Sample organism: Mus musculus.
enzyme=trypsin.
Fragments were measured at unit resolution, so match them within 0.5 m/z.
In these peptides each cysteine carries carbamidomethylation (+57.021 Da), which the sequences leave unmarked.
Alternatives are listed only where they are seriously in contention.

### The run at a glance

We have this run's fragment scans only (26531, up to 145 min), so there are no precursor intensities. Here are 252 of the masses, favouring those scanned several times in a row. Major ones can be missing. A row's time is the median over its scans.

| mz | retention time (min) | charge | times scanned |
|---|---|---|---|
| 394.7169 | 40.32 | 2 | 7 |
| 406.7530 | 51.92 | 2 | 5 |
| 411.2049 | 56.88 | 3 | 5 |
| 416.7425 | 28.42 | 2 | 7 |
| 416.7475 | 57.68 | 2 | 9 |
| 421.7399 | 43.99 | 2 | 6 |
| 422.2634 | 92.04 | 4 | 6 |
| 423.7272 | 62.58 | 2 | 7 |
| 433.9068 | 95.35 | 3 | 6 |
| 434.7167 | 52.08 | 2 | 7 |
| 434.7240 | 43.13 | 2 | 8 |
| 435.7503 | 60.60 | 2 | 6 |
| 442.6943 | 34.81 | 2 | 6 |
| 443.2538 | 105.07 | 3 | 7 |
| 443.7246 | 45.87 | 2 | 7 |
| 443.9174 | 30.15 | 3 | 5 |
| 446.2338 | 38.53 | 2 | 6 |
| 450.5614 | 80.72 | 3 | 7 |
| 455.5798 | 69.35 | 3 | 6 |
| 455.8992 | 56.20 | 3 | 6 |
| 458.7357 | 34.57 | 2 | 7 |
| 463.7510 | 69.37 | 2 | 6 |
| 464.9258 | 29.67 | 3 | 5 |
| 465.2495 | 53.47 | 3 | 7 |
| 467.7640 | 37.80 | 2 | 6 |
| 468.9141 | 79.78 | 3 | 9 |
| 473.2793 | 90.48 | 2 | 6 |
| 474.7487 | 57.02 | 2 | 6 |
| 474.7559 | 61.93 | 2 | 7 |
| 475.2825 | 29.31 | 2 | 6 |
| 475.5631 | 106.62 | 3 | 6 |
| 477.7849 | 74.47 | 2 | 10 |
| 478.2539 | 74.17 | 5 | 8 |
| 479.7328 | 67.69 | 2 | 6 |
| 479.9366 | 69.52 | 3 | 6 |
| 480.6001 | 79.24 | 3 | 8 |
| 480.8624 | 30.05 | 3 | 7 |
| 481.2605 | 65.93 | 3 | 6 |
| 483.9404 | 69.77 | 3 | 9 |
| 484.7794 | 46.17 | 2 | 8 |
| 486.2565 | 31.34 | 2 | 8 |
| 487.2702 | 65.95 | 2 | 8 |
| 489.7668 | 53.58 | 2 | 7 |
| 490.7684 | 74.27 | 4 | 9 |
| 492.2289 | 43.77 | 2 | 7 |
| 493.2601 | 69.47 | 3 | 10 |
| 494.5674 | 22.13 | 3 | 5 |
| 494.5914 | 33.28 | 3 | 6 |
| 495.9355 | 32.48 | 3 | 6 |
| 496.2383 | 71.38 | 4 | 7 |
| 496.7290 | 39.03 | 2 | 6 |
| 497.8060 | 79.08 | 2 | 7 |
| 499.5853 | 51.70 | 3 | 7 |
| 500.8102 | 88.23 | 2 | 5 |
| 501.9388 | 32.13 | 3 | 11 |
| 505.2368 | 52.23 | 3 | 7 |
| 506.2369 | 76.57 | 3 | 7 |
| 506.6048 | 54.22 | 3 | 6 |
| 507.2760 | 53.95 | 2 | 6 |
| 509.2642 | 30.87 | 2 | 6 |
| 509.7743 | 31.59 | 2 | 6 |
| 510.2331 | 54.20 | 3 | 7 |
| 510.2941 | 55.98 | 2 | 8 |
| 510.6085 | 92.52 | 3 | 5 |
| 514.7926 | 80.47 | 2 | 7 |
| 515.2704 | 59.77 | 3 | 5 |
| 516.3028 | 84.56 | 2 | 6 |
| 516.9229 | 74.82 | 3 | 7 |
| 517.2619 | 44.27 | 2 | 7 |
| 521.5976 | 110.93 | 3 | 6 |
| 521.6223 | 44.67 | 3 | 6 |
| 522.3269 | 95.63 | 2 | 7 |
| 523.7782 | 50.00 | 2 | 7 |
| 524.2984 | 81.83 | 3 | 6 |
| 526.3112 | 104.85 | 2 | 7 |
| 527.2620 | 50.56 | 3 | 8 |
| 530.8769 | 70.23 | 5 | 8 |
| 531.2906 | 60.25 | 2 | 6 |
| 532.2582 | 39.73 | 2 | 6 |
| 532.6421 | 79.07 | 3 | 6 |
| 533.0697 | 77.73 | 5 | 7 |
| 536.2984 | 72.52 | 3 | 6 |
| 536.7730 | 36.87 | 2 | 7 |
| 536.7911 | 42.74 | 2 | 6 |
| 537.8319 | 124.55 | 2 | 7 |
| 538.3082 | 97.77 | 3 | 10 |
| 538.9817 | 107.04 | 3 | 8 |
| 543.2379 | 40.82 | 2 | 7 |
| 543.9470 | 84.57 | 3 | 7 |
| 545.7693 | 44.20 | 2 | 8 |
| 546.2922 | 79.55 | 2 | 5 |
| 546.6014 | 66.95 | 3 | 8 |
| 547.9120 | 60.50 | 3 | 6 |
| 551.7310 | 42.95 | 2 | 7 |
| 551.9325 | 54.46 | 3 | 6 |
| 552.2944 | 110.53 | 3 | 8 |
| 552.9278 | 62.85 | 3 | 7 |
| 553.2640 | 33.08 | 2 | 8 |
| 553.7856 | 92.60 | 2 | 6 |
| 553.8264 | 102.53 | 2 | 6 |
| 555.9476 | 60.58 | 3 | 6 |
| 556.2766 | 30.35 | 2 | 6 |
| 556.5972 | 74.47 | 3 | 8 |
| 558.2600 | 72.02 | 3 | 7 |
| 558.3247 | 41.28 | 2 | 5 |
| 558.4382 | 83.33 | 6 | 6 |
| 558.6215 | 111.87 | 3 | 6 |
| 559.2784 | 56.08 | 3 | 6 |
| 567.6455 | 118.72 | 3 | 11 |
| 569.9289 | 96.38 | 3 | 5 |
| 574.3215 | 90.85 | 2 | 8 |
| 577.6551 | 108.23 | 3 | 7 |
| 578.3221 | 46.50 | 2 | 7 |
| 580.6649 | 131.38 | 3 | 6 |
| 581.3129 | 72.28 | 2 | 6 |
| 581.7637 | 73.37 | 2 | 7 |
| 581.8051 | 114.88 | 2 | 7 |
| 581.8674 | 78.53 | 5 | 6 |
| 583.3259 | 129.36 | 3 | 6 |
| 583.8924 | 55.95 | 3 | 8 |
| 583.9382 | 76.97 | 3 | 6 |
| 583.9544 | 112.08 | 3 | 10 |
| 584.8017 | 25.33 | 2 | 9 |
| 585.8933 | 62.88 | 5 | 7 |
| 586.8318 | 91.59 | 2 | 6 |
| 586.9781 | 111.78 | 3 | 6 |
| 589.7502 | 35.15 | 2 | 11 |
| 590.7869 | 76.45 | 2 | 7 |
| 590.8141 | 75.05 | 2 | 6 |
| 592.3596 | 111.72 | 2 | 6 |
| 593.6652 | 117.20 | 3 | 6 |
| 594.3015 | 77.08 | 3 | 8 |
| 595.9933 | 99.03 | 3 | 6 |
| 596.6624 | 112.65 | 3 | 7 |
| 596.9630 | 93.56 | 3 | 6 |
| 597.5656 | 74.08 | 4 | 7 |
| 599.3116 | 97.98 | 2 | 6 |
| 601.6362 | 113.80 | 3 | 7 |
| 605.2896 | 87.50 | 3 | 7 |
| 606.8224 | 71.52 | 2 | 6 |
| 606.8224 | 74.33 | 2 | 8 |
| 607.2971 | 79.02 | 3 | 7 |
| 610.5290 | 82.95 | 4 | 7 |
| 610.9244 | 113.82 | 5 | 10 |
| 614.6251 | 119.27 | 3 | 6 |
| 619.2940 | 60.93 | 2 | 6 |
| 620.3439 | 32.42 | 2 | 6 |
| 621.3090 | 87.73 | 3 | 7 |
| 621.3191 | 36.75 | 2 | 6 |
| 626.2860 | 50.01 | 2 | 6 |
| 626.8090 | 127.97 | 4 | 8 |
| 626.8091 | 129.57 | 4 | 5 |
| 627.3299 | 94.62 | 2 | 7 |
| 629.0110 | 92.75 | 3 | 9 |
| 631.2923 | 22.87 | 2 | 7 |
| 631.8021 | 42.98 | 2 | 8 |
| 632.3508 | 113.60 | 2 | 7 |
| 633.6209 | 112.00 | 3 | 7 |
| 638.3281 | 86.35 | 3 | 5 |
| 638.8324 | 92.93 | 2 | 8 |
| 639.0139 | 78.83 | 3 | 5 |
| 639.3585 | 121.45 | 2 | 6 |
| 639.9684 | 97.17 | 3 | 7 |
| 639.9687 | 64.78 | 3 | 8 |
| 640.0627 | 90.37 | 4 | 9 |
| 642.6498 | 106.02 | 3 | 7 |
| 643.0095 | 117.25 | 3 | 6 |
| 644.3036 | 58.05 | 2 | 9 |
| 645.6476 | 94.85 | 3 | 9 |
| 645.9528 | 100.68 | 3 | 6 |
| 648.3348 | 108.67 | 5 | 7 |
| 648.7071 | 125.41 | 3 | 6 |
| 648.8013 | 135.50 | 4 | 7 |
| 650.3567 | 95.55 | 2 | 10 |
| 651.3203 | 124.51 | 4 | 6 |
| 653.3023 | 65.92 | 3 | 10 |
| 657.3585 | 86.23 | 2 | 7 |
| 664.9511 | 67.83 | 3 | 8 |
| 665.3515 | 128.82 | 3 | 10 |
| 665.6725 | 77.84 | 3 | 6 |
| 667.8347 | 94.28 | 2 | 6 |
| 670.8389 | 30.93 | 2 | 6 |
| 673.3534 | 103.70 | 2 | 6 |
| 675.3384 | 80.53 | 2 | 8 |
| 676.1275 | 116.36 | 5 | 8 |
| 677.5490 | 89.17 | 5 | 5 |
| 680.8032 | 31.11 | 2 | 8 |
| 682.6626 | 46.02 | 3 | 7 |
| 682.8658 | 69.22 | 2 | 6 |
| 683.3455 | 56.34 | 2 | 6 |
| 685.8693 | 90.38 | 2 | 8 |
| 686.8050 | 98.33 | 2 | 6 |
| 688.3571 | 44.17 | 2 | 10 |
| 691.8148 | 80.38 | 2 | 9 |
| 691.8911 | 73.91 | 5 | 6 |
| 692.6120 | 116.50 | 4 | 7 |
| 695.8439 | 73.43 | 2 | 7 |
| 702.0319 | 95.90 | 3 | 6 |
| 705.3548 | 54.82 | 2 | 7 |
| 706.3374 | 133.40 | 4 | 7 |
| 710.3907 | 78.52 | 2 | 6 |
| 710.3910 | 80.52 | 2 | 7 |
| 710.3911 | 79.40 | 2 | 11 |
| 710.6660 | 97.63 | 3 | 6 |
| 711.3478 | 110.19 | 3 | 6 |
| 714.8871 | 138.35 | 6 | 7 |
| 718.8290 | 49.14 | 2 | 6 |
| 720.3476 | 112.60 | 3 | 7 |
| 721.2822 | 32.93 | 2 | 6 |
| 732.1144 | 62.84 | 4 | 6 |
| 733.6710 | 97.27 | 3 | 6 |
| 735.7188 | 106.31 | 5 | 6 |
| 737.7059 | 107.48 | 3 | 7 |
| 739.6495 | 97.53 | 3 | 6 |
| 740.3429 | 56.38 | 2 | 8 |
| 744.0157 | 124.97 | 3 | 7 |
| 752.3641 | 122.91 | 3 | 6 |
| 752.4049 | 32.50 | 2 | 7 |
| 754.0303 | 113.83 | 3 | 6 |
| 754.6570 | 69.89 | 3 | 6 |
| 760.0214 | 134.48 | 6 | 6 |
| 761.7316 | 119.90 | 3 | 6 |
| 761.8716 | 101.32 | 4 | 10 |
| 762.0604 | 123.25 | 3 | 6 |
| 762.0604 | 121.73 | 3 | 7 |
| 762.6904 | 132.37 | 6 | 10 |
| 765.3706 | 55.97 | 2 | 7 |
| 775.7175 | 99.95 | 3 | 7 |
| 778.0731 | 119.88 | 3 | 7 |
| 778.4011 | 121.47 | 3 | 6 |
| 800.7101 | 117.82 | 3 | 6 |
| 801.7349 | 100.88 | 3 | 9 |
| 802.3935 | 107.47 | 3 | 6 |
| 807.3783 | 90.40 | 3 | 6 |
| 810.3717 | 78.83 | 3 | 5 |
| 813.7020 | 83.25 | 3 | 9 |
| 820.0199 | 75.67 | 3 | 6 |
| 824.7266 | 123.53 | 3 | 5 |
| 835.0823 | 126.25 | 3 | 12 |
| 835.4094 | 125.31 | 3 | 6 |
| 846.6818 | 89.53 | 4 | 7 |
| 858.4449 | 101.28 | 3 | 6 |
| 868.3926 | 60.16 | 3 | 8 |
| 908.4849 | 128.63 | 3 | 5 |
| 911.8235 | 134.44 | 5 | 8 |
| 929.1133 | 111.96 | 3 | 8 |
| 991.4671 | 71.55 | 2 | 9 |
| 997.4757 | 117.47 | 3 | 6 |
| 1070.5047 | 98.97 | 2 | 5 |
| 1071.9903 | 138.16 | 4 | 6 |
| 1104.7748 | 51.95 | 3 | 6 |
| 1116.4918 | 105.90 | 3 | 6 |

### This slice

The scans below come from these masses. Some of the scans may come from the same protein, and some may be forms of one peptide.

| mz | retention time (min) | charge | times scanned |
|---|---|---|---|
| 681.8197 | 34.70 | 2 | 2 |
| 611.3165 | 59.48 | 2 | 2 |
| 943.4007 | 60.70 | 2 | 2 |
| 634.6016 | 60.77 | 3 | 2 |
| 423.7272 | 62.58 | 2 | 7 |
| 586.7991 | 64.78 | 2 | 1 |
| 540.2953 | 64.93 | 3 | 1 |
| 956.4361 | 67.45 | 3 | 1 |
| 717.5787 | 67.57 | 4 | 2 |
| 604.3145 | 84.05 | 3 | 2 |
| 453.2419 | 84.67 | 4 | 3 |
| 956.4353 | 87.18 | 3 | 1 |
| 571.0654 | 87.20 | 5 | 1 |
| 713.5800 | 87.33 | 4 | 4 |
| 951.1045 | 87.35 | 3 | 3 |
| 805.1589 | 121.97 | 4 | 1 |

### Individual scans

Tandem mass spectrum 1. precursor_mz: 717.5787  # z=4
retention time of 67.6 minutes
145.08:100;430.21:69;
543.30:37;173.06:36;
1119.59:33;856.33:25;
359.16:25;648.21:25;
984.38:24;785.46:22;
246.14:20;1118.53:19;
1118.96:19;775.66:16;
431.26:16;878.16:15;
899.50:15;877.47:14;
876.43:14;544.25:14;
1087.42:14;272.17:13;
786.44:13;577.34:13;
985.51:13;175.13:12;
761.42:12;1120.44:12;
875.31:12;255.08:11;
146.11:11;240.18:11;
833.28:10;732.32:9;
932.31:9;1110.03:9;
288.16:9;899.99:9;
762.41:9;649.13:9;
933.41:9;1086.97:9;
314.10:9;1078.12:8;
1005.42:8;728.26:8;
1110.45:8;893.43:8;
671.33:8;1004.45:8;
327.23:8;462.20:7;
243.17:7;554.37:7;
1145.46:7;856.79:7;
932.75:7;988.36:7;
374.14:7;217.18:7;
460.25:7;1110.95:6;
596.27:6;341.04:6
Best candidate: TADSEKPFEDAQEM(ox)CKQAGGQLASPR [firm, 99%]
Protein: Pulmonary surfactant-associated protein D (Sftpd, P50404)
Assignments: 145.08 -> a2, 430.21 -> y4, 543.30 -> y5, 173.06 -> b2, 856.33 -> y9, 359.16 -> y3, 984.38 -> y10, 785.46 -> y8, 1118.53 -> y20++, 775.66 -> b21+++, 431.26 -> y4 M+1, 876.43 -> b8, 544.25 -> y5 M+1, 272.17 -> y2, 786.44 -> y8 M+1, 985.51 -> y10 M+1, 175.13 -> y1, 255.08 -> y2-NH3, 932.31 -> y17++, 288.16 -> b3, 1005.42 -> b9, 728.26 -> y7, 671.33 -> y6, 988.36 -> b9-NH3, 596.27 -> b11++

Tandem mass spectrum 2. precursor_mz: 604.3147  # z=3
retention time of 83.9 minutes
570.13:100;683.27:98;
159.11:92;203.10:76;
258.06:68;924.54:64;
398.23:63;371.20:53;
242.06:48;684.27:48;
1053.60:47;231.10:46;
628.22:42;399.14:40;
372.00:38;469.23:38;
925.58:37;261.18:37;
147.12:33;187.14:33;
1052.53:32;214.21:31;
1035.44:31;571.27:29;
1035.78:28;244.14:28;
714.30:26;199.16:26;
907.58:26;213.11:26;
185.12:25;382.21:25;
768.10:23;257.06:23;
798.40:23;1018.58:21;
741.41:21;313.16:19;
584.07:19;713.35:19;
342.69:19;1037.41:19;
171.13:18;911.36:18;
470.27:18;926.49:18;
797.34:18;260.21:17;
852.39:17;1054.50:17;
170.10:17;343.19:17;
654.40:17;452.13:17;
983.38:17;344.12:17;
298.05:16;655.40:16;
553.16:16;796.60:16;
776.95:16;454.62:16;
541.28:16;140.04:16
Best candidate: SATEN(deam)AAIQQLITAHNK [tentative, 55%]; SATENAAIQ(deam)QLITAHNK [speculative, 20%]; SATENAAIQQ(deam)LITAHNK [speculative, 15%]
Protein: Pulmonary surfactant-associated protein D (Sftpd, P50404)
Assignments (best match): 683.27 -> y6, 159.11 -> b2, 924.54 -> y8, 398.23 -> y3, 371.20 -> b4-H2O or b8-H2O++, 684.27 -> y6 M+1, 628.22 -> b7-H2O, 469.23 -> y4, 925.58 -> y8 M+1, 261.18 -> y2, 147.12 -> y1, 1052.53 -> y9, 244.14 -> y2-NH3, 260.21 -> b3, 654.40 -> y12++, 796.60 -> y7

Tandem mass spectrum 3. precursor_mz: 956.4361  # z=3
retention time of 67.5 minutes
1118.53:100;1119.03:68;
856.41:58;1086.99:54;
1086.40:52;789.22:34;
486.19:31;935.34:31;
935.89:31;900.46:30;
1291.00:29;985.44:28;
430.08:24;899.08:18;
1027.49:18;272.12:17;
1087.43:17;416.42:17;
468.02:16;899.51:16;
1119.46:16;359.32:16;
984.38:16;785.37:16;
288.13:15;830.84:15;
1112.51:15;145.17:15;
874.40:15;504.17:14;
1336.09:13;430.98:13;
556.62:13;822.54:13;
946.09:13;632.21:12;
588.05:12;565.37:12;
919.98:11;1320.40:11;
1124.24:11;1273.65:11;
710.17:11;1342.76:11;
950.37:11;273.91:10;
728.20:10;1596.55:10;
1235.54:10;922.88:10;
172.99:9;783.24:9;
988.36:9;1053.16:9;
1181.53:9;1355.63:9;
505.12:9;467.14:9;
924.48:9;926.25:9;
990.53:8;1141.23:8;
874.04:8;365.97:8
The same neutral mass as scan 1, at another charge and at about the same time. Recurring here: scan 1's y2, y3, y4, y7, y8, y9, y10 and y20++.
Best candidate: TADSEKPFEDAQEM(ox)CKQAGGQLASPR [firm, 99%]
Protein: Pulmonary surfactant-associated protein D (Sftpd, P50404)
Assignments: 1118.53 -> y20++, 856.41 -> y9, 486.19 -> b5-H2O, 1291.00 -> y23++, 430.08 -> y4, 272.12 -> y2, 359.32 -> y3, 984.38 -> y10, 785.37 -> y8, 288.13 -> b3, 1112.51 -> y11, 874.40 -> y16++, 504.17 -> b5, 632.21 -> b6, 950.37 -> p-H2O+++, 728.20 -> y7, 922.88 -> y25+++ or y17-H2O++, 172.99 -> b2, 988.36 -> b9-NH3

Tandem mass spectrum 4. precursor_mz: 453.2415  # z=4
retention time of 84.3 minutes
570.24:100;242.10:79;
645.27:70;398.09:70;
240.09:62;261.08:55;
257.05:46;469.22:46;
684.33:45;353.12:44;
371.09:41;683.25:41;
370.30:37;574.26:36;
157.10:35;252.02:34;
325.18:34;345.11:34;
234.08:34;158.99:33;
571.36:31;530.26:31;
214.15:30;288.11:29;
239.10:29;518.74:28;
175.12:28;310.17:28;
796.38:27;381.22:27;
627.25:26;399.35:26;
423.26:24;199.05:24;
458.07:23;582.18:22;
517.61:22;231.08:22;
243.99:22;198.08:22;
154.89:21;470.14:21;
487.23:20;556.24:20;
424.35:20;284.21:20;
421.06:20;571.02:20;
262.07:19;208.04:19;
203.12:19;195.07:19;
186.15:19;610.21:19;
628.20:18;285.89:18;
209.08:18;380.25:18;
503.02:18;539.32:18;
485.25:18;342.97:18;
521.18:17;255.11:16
Best candidate: SATENAAIQQLITAHNK [firm, 99%]
Protein: Pulmonary surfactant-associated protein D (Sftpd, P50404)
Assignments: 570.24 -> y5, 242.10 -> b3-H2O, 645.27 -> b7, 398.09 -> y3, 261.08 -> y2, 469.22 -> y4, 371.09 -> b4-H2O or b8-H2O++, 683.25 -> y6, 574.26 -> b6, 158.99 -> b2, 796.38 -> y7, 627.25 -> b7-H2O

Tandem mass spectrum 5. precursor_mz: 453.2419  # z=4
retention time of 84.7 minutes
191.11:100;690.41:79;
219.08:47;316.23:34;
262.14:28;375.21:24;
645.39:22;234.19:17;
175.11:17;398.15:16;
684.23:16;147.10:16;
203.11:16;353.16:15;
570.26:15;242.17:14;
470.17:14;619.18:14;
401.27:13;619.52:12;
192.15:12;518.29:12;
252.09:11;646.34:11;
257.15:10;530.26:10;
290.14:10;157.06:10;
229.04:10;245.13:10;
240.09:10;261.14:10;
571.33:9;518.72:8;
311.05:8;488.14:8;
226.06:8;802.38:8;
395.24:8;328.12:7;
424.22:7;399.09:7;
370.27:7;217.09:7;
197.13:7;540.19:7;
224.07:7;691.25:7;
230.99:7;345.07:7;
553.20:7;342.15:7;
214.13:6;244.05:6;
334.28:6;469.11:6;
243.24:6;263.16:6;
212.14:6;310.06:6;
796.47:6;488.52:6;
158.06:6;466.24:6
The same precursor as scan 4 and at about the same time. The peaks in common include that scan's y2, y3, y5 and y7.
Best candidate: SATENAAIQQLITAHNK [firm, 99%]
Protein: Pulmonary surfactant-associated protein D (Sftpd, P50404)
Assignments: 645.39 -> b7 or y12-H2O++, 398.15 -> y3, 147.10 -> y1, 570.26 -> y5, 242.17 -> b3-H2O, 619.18 -> y11++, 261.14 -> y2, 796.47 -> y7

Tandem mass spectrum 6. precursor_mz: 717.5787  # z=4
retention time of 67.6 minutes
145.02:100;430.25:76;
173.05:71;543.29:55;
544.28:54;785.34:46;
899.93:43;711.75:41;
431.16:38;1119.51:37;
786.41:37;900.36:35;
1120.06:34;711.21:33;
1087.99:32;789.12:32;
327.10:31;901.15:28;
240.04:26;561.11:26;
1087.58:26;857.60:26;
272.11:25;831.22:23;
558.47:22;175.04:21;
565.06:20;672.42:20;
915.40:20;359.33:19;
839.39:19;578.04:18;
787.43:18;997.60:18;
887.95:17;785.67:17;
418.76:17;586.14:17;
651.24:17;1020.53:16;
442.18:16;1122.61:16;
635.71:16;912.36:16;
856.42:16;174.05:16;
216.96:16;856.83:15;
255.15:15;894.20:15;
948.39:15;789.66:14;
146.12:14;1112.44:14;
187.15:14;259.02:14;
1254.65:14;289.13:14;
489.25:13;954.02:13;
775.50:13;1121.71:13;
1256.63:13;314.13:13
The same precursor as scan 1 and at about the same time. Shared peaks include that scan's b2, y1, y2, y4, y5, y8 and y9.
Best candidate: TADSEKPFEDAQEM(ox)CKQAGGQLASPR [good, 90%]
Protein: Pulmonary surfactant-associated protein D (Sftpd, P50404)
Assignments: 145.02 -> a2, 430.25 -> y4, 173.05 -> b2, 543.29 -> y5, 785.34 -> y8, 272.11 -> y2, 175.04 -> y1, 839.39 -> y9-NH3 or y15++, 997.60 -> b17-H2O++, 856.42 -> y9, 255.15 -> y2-NH3, 1112.44 -> y11

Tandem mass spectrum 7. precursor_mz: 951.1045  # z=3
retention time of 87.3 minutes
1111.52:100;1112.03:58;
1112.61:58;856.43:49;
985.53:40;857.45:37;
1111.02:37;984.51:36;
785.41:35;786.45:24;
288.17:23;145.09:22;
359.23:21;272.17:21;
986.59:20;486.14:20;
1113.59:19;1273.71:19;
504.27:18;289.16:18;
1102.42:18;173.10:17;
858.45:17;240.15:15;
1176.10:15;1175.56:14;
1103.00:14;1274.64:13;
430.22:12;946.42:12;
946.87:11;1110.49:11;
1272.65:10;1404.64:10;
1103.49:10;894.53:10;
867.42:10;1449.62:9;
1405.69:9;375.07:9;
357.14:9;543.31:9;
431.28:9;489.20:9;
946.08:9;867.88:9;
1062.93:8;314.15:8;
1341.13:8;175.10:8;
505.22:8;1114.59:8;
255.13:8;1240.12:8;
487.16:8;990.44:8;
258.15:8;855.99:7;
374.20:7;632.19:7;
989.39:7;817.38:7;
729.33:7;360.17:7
Relative to scan 1, the neutral mass is about 15.99 Da lighter. Shared peaks include that scan's y1, y2, y3, y4, y5, y8, y9 and y10. Shifted by that mass, divided by the ion's charge: scan 1's y20++ to 1110.49.
Best candidate: TADSEKPFEDAQEMCKQAGGQLASPR [firm, 99%]
Protein: Pulmonary surfactant-associated protein D (Sftpd, P50404)
Assignments: 1112.61 -> y11, 856.43 -> y9, 984.51 -> y10, 785.41 -> y8, 288.17 -> b3, 145.09 -> a2, 359.23 -> y3, 272.17 -> y2, 486.14 -> b5-H2O, 1113.59 -> y11 M+1, 1273.71 -> y23-H2O++, 504.27 -> b5, 1102.42 -> b10-H2O, 173.10 -> b2, 430.22 -> y4, 1110.49 -> y20++, 1272.65 -> y12, 375.07 -> b4, 357.14 -> b4-H2O, 543.31 -> y5, 1062.93 -> b19++, 175.10 -> y1, 505.22 -> b5 M+1, 255.13 -> y2-NH3, 487.16 -> b5-H2O M+1, 632.19 -> b6, 989.39 -> b17-H2O++, 729.33 -> b7, 360.17 -> y3 M+1

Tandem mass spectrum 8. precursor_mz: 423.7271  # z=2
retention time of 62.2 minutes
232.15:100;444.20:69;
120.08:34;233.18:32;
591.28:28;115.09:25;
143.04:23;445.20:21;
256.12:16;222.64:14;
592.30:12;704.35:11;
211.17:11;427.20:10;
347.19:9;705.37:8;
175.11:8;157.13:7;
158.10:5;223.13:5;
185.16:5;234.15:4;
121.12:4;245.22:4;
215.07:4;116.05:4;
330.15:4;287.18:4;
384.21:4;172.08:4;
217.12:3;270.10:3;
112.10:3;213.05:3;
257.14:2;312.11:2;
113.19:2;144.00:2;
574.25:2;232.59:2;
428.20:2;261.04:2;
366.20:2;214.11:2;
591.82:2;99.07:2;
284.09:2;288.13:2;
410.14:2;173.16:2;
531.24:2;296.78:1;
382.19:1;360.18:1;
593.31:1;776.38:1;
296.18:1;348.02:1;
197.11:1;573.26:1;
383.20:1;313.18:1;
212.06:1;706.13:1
Best candidate: AALFPDGR [firm, 99%]
Protein: Pulmonary surfactant-associated protein D (Sftpd, P50404)
Assignments: 232.15 -> y2, 444.20 -> y4, 120.08 -> imm. F, 591.28 -> y5, 115.09 -> a2, 143.04 -> b2, 445.20 -> y4 M+1, 256.12 -> b3, 222.64 -> y4++, 704.35 -> y6, 427.20 -> y4-NH3, 347.19 -> y3, 175.11 -> y1, 157.13 -> y1-H2O, 215.07 -> y2-NH3, 330.15 -> y3-NH3, 574.25 -> y5-NH3, 428.20 -> y4-NH3 M+1

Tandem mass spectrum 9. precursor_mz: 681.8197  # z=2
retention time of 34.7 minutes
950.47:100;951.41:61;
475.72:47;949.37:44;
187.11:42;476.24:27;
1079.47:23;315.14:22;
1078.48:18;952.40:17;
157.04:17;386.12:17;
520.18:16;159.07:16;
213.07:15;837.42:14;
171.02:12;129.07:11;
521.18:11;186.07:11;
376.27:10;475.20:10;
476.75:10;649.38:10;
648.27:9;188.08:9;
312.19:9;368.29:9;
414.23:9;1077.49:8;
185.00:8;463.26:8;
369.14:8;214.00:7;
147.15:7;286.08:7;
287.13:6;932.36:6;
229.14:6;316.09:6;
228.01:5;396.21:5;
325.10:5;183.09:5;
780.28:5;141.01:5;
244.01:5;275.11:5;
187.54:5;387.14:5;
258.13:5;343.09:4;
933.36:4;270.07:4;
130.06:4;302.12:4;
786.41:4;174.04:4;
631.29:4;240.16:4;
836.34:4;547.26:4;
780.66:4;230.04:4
Best candidate: GEVGAPGM(ox)QGSTGAK [good, 95%]
Protein: Pulmonary surfactant-associated protein D (Sftpd, P50404)
Assignments: 475.72 -> y10++, 949.37 -> y10, 187.11 -> b2, 315.14 -> a4, 386.12 -> a5, 520.18 -> y6, 159.07 -> a2, 129.07 -> y1-H2O, 376.27 -> y4, 648.27 -> y7, 414.23 -> b5, 1077.49 -> y12, 463.26 -> y5, 147.15 -> y1, 286.08 -> b3, 932.36 -> y10-NH3, 396.21 -> b5-H2O, 325.10 -> b4-H2O, 275.11 -> y3, 343.09 -> b4, 933.36 -> y10-NH3 M+1, 631.29 -> y7-NH3

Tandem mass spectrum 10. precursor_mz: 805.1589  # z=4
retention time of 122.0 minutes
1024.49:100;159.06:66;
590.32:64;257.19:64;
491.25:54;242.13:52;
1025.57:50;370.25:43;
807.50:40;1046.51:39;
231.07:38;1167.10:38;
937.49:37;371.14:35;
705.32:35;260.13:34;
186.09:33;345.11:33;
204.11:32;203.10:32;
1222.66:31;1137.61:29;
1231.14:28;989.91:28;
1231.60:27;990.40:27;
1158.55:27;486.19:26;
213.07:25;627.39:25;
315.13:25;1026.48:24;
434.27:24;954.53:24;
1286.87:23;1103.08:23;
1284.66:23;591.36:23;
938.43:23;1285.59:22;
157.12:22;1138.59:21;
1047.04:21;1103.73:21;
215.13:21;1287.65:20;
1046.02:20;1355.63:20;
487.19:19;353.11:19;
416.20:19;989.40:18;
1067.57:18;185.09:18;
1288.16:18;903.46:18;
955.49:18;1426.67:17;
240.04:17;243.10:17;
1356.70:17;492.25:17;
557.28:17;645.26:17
Best candidate: SATENAAIQQLITAHNKAAFLSMTDVGTEGK [firm, 99%]
Protein: Pulmonary surfactant-associated protein D (Sftpd, P50404)
Assignments: 1024.49 -> y10, 159.06 -> b2, 590.32 -> y6, 491.25 -> y5, 242.13 -> b3-H2O, 1025.57 -> y10 M+1, 1046.51 -> y20++, 1167.10 -> y22++, 937.49 -> y9, 705.32 -> y7, 260.13 -> b3, 186.09 -> y2-H2O, 204.11 -> y2, 1222.66 -> b12-H2O, 1137.61 -> y11, 989.91 -> y19++, 486.19 -> b5-NH3, 315.13 -> y3-H2O, 434.27 -> y4, 1284.66 -> y12, 591.36 -> y6 M+1, 938.43 -> y9 M+1, 1285.59 -> y12 M+1, 1138.59 -> y11 M+1, 1355.63 -> y13, 353.11 -> y7++, 416.20 -> y4-H2O, 903.46 -> y17++, 1426.67 -> y14, 1356.70 -> y13 M+1, 492.25 -> y5 M+1, 557.28 -> y16+++ or b6-NH3, 645.26 -> b7

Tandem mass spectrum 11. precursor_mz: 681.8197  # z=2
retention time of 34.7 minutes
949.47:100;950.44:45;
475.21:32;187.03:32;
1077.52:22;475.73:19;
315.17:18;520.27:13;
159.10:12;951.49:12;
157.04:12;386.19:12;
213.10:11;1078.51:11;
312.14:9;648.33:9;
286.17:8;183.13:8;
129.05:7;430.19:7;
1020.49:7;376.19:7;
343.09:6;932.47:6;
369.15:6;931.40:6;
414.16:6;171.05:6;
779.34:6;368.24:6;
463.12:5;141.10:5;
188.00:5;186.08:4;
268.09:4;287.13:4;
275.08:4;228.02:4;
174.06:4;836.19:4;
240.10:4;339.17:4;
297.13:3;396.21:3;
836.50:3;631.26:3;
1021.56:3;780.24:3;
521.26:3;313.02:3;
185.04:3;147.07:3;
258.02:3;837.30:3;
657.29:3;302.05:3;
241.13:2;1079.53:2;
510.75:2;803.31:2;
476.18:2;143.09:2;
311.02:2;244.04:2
Same precursor as scan 9 and at about the same time. A modification may sit on another residue here, which would move the fragments between the two sites. Shared peaks include that scan's y1, y3, y4, y5, y6, y7, y10 and y12.
Best candidate: GEVGAP(ox)GMQGSTGAK [tentative, 60%]; GEVGAPGM(ox)QGSTGAK [tentative, 40%]
Protein: Pulmonary surfactant-associated protein D (Sftpd, P50404)
Assignments (best match): 949.47 -> y10, 950.44 -> y10 M+1, 475.21 -> y10++, 187.03 -> b2, 1077.52 -> y12, 315.17 -> a4, 520.27 -> y6, 159.10 -> a2, 386.19 -> a5, 1078.51 -> y12 M+1, 648.33 -> y7, 286.17 -> b3, 129.05 -> y1-H2O, 1020.49 -> y11, 376.19 -> y4, 343.09 -> b4, 932.47 -> y10-NH3, 931.40 -> y10-H2O, 414.16 -> b5, 779.34 -> y8, 463.12 -> y5, 268.09 -> b3-H2O, 275.08 -> y3, 396.21 -> b5-H2O, 836.50 -> y9, 631.26 -> y7-NH3, 1021.56 -> y11 M+1, 780.24 -> y8 M+1, 521.26 -> y6 M+1, 147.07 -> y1, 510.75 -> y11++

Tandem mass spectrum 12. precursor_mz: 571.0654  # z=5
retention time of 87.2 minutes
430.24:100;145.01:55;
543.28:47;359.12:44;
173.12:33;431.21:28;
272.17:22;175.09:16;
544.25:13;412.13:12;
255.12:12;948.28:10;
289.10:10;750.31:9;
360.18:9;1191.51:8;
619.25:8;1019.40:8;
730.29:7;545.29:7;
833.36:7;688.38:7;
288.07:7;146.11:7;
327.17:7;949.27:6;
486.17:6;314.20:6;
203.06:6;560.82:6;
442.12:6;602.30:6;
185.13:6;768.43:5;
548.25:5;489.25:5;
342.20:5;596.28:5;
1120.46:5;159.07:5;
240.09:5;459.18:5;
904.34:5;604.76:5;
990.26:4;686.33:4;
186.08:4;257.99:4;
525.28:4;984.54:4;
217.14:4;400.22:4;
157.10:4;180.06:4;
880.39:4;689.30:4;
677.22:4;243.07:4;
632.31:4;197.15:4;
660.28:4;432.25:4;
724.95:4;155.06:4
Same neutral mass as scan 7, at another charge and at about the same time. The peaks in common include that scan's b3, b6, y1, y2, y3, y4, y5 and y10.
Best candidate: TADSEKPFEDAQEMCKQAGGQLASPR [firm, 99%]
Protein: Pulmonary surfactant-associated protein D (Sftpd, P50404)
Assignments: 430.24 -> y4, 145.01 -> a2, 543.28 -> y5, 359.12 -> y3, 173.12 -> b2, 431.21 -> y4 M+1, 272.17 -> y2, 175.09 -> y1, 544.25 -> y5 M+1, 412.13 -> y4-H2O, 255.12 -> y2-NH3, 360.18 -> y3 M+1, 1191.51 -> b11, 288.07 -> b3, 486.17 -> b5-H2O, 560.82 -> b10++, 768.43 -> y8-NH3, 342.20 -> y3-NH3, 596.28 -> b11++, 1120.46 -> b10, 525.28 -> y5-H2O, 984.54 -> y10, 157.10 -> y1-H2O, 180.06 -> y3++, 632.31 -> b6, 724.95 -> b13++, 155.06 -> b2-H2O

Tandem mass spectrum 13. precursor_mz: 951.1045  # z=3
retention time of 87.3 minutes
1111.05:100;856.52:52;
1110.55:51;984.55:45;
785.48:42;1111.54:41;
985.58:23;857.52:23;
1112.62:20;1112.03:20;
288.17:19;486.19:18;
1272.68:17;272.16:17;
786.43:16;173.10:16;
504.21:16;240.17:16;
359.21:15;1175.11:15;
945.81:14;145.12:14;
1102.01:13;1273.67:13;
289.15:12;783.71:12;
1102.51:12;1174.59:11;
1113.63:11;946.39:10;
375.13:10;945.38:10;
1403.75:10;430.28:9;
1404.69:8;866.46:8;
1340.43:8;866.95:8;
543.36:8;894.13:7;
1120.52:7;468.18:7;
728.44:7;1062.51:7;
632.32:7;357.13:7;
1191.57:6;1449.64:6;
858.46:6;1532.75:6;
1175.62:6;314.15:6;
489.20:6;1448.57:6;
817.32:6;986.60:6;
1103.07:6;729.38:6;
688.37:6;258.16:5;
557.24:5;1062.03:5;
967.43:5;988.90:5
The same precursor as scan 7 and at about the same time. Shared peaks include scan 7's y4, y5, y8, y9, y10, y11, y12 and y20++.
Best candidate: TADSEKPFEDAQEMCKQAGGQLASPR [firm, 99%]
Protein: Pulmonary surfactant-associated protein D (Sftpd, P50404)
Assignments: 856.52 -> y9, 1110.55 -> y20++, 984.55 -> y10, 785.48 -> y8, 985.58 -> y10 M+1, 857.52 -> y9 M+1, 1112.62 -> y11, 288.17 -> b3, 486.19 -> b5-H2O, 1272.68 -> y12, 272.16 -> y2, 786.43 -> y8 M+1, 173.10 -> b2, 504.21 -> b5, 359.21 -> y3, 145.12 -> a2, 1273.67 -> y12 M+1, 783.71 -> y21+++, 1102.51 -> b10-H2O, 1174.59 -> y21++, 1113.63 -> y11 M+1, 375.13 -> b4, 945.38 -> p-H2O+++, 1403.75 -> y13, 430.28 -> y4, 1404.69 -> y13 M+1, 866.46 -> y16++, 1340.43 -> y24++, 543.36 -> y5, 1120.52 -> b10, 728.44 -> y7, 632.32 -> b6, 357.13 -> b4-H2O, 1191.57 -> b11, 1449.64 -> b13 M+1, 1532.75 -> y14, 1448.57 -> b13, 729.38 -> b7, 1062.03 -> y19++, 967.43 -> y10-NH3

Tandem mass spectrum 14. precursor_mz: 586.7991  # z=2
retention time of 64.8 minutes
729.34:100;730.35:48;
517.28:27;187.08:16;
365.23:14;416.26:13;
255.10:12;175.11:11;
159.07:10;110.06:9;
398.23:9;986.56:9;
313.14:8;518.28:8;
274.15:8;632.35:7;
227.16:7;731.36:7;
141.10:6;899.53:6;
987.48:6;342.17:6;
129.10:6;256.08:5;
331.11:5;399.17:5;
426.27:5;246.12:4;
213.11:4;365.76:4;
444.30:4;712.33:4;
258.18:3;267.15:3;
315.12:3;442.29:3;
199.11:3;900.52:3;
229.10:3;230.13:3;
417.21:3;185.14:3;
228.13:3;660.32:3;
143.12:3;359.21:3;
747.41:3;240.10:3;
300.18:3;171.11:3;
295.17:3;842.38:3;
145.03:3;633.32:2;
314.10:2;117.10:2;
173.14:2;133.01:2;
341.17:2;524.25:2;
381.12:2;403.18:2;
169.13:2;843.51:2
Best candidate: GESGLPDSAALR [good, 95%]
Protein: Pulmonary surfactant-associated protein D (Sftpd, P50404)
Assignments: 729.34 -> y7, 730.35 -> y7 M+1, 517.28 -> y5, 187.08 -> b2, 365.23 -> y7++, 416.26 -> a5, 175.11 -> y1, 159.07 -> a2, 986.56 -> y10, 313.14 -> b4-H2O, 518.28 -> y5 M+1, 274.15 -> b3, 632.35 -> y6, 899.53 -> y9, 987.48 -> y10 M+1, 331.11 -> b4, 426.27 -> b5-H2O, 246.12 -> a3, 444.30 -> b5, 712.33 -> y7-NH3, 900.52 -> y9 M+1, 359.21 -> y3, 842.38 -> y8, 633.32 -> y6 M+1, 169.13 -> b2-H2O

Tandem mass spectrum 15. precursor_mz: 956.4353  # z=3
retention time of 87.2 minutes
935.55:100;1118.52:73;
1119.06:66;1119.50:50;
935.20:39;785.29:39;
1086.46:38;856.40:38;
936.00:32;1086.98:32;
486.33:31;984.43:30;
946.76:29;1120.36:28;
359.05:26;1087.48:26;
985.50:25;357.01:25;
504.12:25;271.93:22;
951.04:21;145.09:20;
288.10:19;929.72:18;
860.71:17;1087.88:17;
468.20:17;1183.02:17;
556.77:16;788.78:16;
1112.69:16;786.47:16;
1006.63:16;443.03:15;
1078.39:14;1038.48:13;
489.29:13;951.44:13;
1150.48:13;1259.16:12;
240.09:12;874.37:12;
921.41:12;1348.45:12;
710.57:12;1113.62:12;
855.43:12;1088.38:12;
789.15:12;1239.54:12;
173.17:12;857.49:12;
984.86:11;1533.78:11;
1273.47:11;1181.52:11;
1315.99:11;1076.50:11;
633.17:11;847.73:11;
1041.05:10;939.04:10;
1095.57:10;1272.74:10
Same neutral mass as scan 1, at another charge, but 20 min later. Recurring here: scan 1's b3, y3, y8, y9, y10 and y20++.
Best candidate: TADSEKPFEDAQEM(ox)CKQAGGQLASPR [firm, 99%]
Protein: Pulmonary surfactant-associated protein D (Sftpd, P50404)
Assignments: 1118.52 -> y20++, 785.29 -> y8, 856.40 -> y9, 984.43 -> y10, 359.05 -> y3, 357.01 -> b4-H2O, 504.12 -> b5, 271.93 -> y2 or y5++, 145.09 -> a2, 288.10 -> b3, 1183.02 -> y21++, 556.77 -> y11++, 788.78 -> y21+++, 786.47 -> y8 M+1, 1006.63 -> b17++, 874.37 -> y16++, 1348.45 -> y24++, 710.57 -> y13++, 857.49 -> y9 M+1, 1095.57 -> y11-NH3

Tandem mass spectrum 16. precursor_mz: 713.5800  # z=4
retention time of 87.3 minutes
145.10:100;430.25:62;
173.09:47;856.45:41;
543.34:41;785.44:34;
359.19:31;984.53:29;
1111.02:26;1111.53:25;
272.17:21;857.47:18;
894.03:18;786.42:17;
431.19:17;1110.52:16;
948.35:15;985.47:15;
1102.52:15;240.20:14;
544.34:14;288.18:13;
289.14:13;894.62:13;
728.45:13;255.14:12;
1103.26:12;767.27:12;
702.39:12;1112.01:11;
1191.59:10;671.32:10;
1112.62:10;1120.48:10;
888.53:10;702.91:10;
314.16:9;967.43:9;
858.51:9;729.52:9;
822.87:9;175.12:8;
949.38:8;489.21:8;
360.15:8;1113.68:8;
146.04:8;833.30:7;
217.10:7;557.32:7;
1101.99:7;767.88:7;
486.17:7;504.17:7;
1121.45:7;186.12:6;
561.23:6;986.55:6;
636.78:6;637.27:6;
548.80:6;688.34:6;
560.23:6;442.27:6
Same neutral mass as scan 12, at another charge and at about the same time. Shared peaks include that scan's b10, b11, y1, y2, y3, y4, y5 and y10.
Best candidate: TADSEKPFEDAQEMCKQAGGQLASPR [firm, 99%]
Protein: Pulmonary surfactant-associated protein D (Sftpd, P50404)
Assignments: 145.10 -> a2, 430.25 -> y4, 173.09 -> b2, 856.45 -> y9, 543.34 -> y5, 785.44 -> y8, 359.19 -> y3, 984.53 -> y10, 272.17 -> y2, 857.47 -> y9 M+1, 894.03 -> y24+++, 786.42 -> y8 M+1, 431.19 -> y4 M+1, 1110.52 -> y20++, 985.47 -> y10 M+1, 1102.52 -> b10-H2O, 544.34 -> y5 M+1, 288.18 -> b3, 728.45 -> y7, 255.14 -> y2-NH3, 767.27 -> y14++, 702.39 -> y13++, 1191.59 -> b11, 671.32 -> y6, 1112.62 -> y11, 1120.48 -> b10, 967.43 -> y10-NH3, 175.12 -> y1, 360.15 -> y3 M+1, 1113.68 -> y11 M+1, 486.17 -> b5-H2O, 504.17 -> b5, 1121.45 -> b10 M+1, 636.78 -> y12++

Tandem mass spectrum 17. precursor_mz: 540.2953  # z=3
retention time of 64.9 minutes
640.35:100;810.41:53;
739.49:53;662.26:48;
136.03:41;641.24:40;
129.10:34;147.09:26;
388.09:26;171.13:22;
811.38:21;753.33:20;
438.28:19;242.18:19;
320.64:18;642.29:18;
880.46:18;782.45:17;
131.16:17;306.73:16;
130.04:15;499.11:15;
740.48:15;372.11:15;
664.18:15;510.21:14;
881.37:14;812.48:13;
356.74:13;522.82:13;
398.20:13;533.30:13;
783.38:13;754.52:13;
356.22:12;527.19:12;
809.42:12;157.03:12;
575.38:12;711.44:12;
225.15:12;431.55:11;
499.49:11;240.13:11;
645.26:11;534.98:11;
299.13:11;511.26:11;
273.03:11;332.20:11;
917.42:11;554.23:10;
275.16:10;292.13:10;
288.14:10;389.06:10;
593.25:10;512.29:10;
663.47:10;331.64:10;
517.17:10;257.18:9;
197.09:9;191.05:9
Best candidate: LQRLEVAFSHYQK [firm, 99%]
Protein: Pulmonary surfactant-associated protein D (Sftpd, P50404)
Assignments: 640.35 -> b5, 810.41 -> b7, 739.49 -> b6, 662.26 -> y5, 136.03 -> imm. Y, 641.24 -> b5 M+1, 129.10 -> y1-H2O, 147.09 -> y1, 811.38 -> b7 M+1, 753.33 -> y12++, 438.28 -> y3, 242.18 -> b2, 880.46 -> y7, 740.48 -> b6 M+1, 522.82 -> b9++, 398.20 -> b3, 809.42 -> y6, 575.38 -> y4, 225.15 -> b2-NH3, 645.26 -> y5-NH3, 275.16 -> y2, 257.18 -> y2-H2O

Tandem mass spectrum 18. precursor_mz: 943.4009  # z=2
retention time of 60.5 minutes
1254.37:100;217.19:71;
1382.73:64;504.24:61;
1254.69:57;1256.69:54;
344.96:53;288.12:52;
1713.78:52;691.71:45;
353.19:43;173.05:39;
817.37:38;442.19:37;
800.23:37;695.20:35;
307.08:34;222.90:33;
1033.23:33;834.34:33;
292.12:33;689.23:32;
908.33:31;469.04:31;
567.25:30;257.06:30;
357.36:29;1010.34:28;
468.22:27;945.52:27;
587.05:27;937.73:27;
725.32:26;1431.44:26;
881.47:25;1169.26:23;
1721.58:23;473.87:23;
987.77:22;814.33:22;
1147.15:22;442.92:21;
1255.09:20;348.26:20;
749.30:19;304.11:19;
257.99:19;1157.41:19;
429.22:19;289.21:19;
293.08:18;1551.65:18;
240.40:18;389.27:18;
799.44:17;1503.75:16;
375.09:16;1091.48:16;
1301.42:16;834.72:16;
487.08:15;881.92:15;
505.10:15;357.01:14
Against scan 16, the neutral mass is about 965.50 Da lighter. Recurring here: that scan's b2, b3 and b5.
Best candidate: TADSEKPFEDAQEMCK [firm, 99%]
Protein: Pulmonary surfactant-associated protein D (Sftpd, P50404)
Assignments: 1254.37 -> y10, 1382.73 -> y11, 504.24 -> b5, 288.12 -> b3, 1713.78 -> y14, 691.71 -> y11++, 173.05 -> b2, 800.23 -> y13++, 695.20 -> y5, 307.08 -> y2, 567.25 -> y4, 1010.34 -> y8, 881.47 -> y7, 1721.58 -> b15-H2O, 749.30 -> y6-NH3, 1157.41 -> y9, 1551.65 -> a14, 375.09 -> b4, 505.10 -> b5 M+1, 357.01 -> b4-H2O

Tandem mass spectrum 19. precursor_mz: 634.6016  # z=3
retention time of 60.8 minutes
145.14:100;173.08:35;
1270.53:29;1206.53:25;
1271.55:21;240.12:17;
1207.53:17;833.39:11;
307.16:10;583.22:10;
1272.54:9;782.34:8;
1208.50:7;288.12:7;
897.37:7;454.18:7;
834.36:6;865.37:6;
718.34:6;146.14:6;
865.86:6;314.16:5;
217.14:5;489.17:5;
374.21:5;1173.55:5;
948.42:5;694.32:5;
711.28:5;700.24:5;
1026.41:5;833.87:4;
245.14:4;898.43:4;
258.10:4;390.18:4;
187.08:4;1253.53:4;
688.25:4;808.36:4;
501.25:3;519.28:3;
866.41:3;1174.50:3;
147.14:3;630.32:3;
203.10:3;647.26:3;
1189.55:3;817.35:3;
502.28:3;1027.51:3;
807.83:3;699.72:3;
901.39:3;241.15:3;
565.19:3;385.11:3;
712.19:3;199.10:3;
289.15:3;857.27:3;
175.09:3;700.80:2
Compared with scan 18, the neutral mass is about 16.00 Da heavier. Shared peaks include that scan's b2, b3 and y2. Shifted by that mass: that scan's y4 to 583.22, y5 to 711.28, y7 to 897.37, y8 to 1026.41, y10 to 1270.53.
Best candidate: TADSEKPFEDAQEM(ox)CK [firm, 99%]
Protein: Pulmonary surfactant-associated protein D (Sftpd, P50404)
Assignments: 145.14 -> a2, 173.08 -> b2, 1270.53 -> y10, 1271.55 -> y10 M+1, 307.16 -> y2, 583.22 -> y4, 782.34 -> y6, 288.12 -> b3, 897.37 -> y7, 454.18 -> y3, 865.37 -> y14++, 711.28 -> y5, 1026.41 -> y8, 898.43 -> y7 M+1, 1253.53 -> y10-NH3, 1027.51 -> y8 M+1, 807.83 -> y13++, 699.72 -> y11++, 565.19 -> y4-H2O, 712.19 -> y5 M+1

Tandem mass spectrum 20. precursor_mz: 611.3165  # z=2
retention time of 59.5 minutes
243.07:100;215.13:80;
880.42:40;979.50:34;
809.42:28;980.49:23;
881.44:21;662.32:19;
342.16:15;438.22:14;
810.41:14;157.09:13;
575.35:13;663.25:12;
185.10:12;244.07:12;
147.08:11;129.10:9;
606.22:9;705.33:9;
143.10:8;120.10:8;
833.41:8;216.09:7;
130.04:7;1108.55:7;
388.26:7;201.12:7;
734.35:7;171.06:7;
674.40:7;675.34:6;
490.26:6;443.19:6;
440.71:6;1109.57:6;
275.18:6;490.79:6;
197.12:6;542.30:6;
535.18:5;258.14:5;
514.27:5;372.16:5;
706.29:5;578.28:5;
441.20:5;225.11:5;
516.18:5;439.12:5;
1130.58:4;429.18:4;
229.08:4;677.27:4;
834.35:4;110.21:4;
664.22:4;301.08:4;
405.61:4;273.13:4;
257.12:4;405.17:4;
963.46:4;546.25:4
Relative to scan 17, this peptide measures about 397.25 Da lighter. Shared peaks include scan 17's y1, y2, y3, y4, y5, y6 and y7. Moved by the same mass: that scan's b5 to 243.07 (b2 here), b6 to 342.16 (b3 here).
Best candidate: LEVAFSHYQK [firm, 99%]
Protein: Pulmonary surfactant-associated protein D (Sftpd, P50404)
Assignments: 243.07 -> b2, 215.13 -> a2, 880.42 -> y7, 979.50 -> y8, 809.42 -> y6, 980.49 -> y8 M+1, 881.44 -> y7 M+1, 662.32 -> y5, 342.16 -> b3, 438.22 -> y3, 810.41 -> y6 M+1, 575.35 -> y4, 147.08 -> y1, 129.10 -> y1-H2O, 120.10 -> imm. F, 1108.55 -> y9, 490.26 -> y8++, 440.71 -> y7++, 1109.57 -> y9 M+1, 275.18 -> y2, 542.30 -> b5-H2O, 258.14 -> y2-NH3, 225.11 -> b2-H2O, 439.12 -> y3 M+1, 110.21 -> imm. H, 257.12 -> y2-H2O, 405.17 -> y6++

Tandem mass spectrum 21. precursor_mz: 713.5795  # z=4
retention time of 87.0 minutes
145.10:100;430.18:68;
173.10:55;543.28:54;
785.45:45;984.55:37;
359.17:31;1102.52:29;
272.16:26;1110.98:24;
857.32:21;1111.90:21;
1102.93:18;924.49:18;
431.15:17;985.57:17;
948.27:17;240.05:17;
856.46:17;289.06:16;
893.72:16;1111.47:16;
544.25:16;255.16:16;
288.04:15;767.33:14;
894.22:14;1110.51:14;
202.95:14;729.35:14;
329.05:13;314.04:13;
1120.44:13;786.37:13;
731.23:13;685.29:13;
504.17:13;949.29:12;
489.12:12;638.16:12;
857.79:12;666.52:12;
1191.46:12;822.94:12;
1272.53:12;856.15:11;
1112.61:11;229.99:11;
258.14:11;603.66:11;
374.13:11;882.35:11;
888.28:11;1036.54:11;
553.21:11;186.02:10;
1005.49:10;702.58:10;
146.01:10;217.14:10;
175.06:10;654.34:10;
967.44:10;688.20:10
Same neutral mass as scan 12, in a different charge state and at about the same time. The peaks in common include scan 12's b10, b11, y1, y2, y3, y4, y5 and y10.
Best candidate: TADSEKPFEDAQEMCKQAGGQLASPR [firm, 99%]
Protein: Pulmonary surfactant-associated protein D (Sftpd, P50404)
Assignments: 145.10 -> a2, 430.18 -> y4, 173.10 -> b2, 543.28 -> y5, 785.45 -> y8, 984.55 -> y10, 359.17 -> y3, 272.16 -> y2, 1110.98 -> y20++, 431.15 -> y4 M+1, 985.57 -> y10 M+1, 856.46 -> y9, 544.25 -> y5 M+1, 255.16 -> y2-NH3, 288.04 -> b3, 767.33 -> y14++ or y8-H2O, 729.35 -> b7, 1120.44 -> b10, 786.37 -> y8 M+1, 504.17 -> b5, 1191.46 -> b11, 1272.53 -> y12, 1112.61 -> y11, 1005.49 -> b9, 175.06 -> y1, 654.34 -> y6-NH3, 967.44 -> y10-NH3

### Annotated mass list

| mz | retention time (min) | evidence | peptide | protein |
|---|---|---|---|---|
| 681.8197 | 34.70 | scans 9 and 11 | GEVGAPGM(ox)QGSTGAK | Sftpd |
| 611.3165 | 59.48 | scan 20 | LEVAFSHYQK | Sftpd |
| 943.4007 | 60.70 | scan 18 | TADSEKPFEDAQEMCK | Sftpd |
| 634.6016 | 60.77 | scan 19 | TADSEKPFEDAQEM(ox)CK | Sftpd |
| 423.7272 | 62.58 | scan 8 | AALFPDGR | Sftpd |
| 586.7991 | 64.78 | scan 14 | GESGLPDSAALR | Sftpd |
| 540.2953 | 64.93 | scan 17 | LQRLEVAFSHYQK | Sftpd |
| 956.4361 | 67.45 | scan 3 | TADSEKPFEDAQEM(ox)CKQAGGQLASPR | Sftpd |
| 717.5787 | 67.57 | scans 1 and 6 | TADSEKPFEDAQEM(ox)CKQAGGQLASPR | Sftpd |
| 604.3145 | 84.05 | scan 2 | SATEN(deam)AAIQQLITAHNK (site uncertain) | Sftpd |
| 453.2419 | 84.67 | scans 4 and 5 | SATENAAIQQLITAHNK | Sftpd |
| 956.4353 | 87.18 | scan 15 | TADSEKPFEDAQEM(ox)CKQAGGQLASPR | Sftpd |
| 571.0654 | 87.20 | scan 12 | TADSEKPFEDAQEMCKQAGGQLASPR | Sftpd |
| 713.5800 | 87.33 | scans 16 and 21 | TADSEKPFEDAQEMCKQAGGQLASPR | Sftpd |
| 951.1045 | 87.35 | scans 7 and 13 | TADSEKPFEDAQEMCKQAGGQLASPR | Sftpd |
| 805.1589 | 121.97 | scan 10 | SATENAAIQQLITAHNKAAFLSMTDVGTEGK | Sftpd |

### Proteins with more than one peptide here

- Scans 1, 2, 3, 4, 5, 6, 7, 8, 9, 10, 11, 12, 13, 14, 15, 16, 17, 18, 19, 20 and 21: 9 peptides of Pulmonary surfactant-associated protein D (Sftpd, P50404). These scans cover residues 144-158, 216-227, 237-257 and 266-322 of its 374 residues.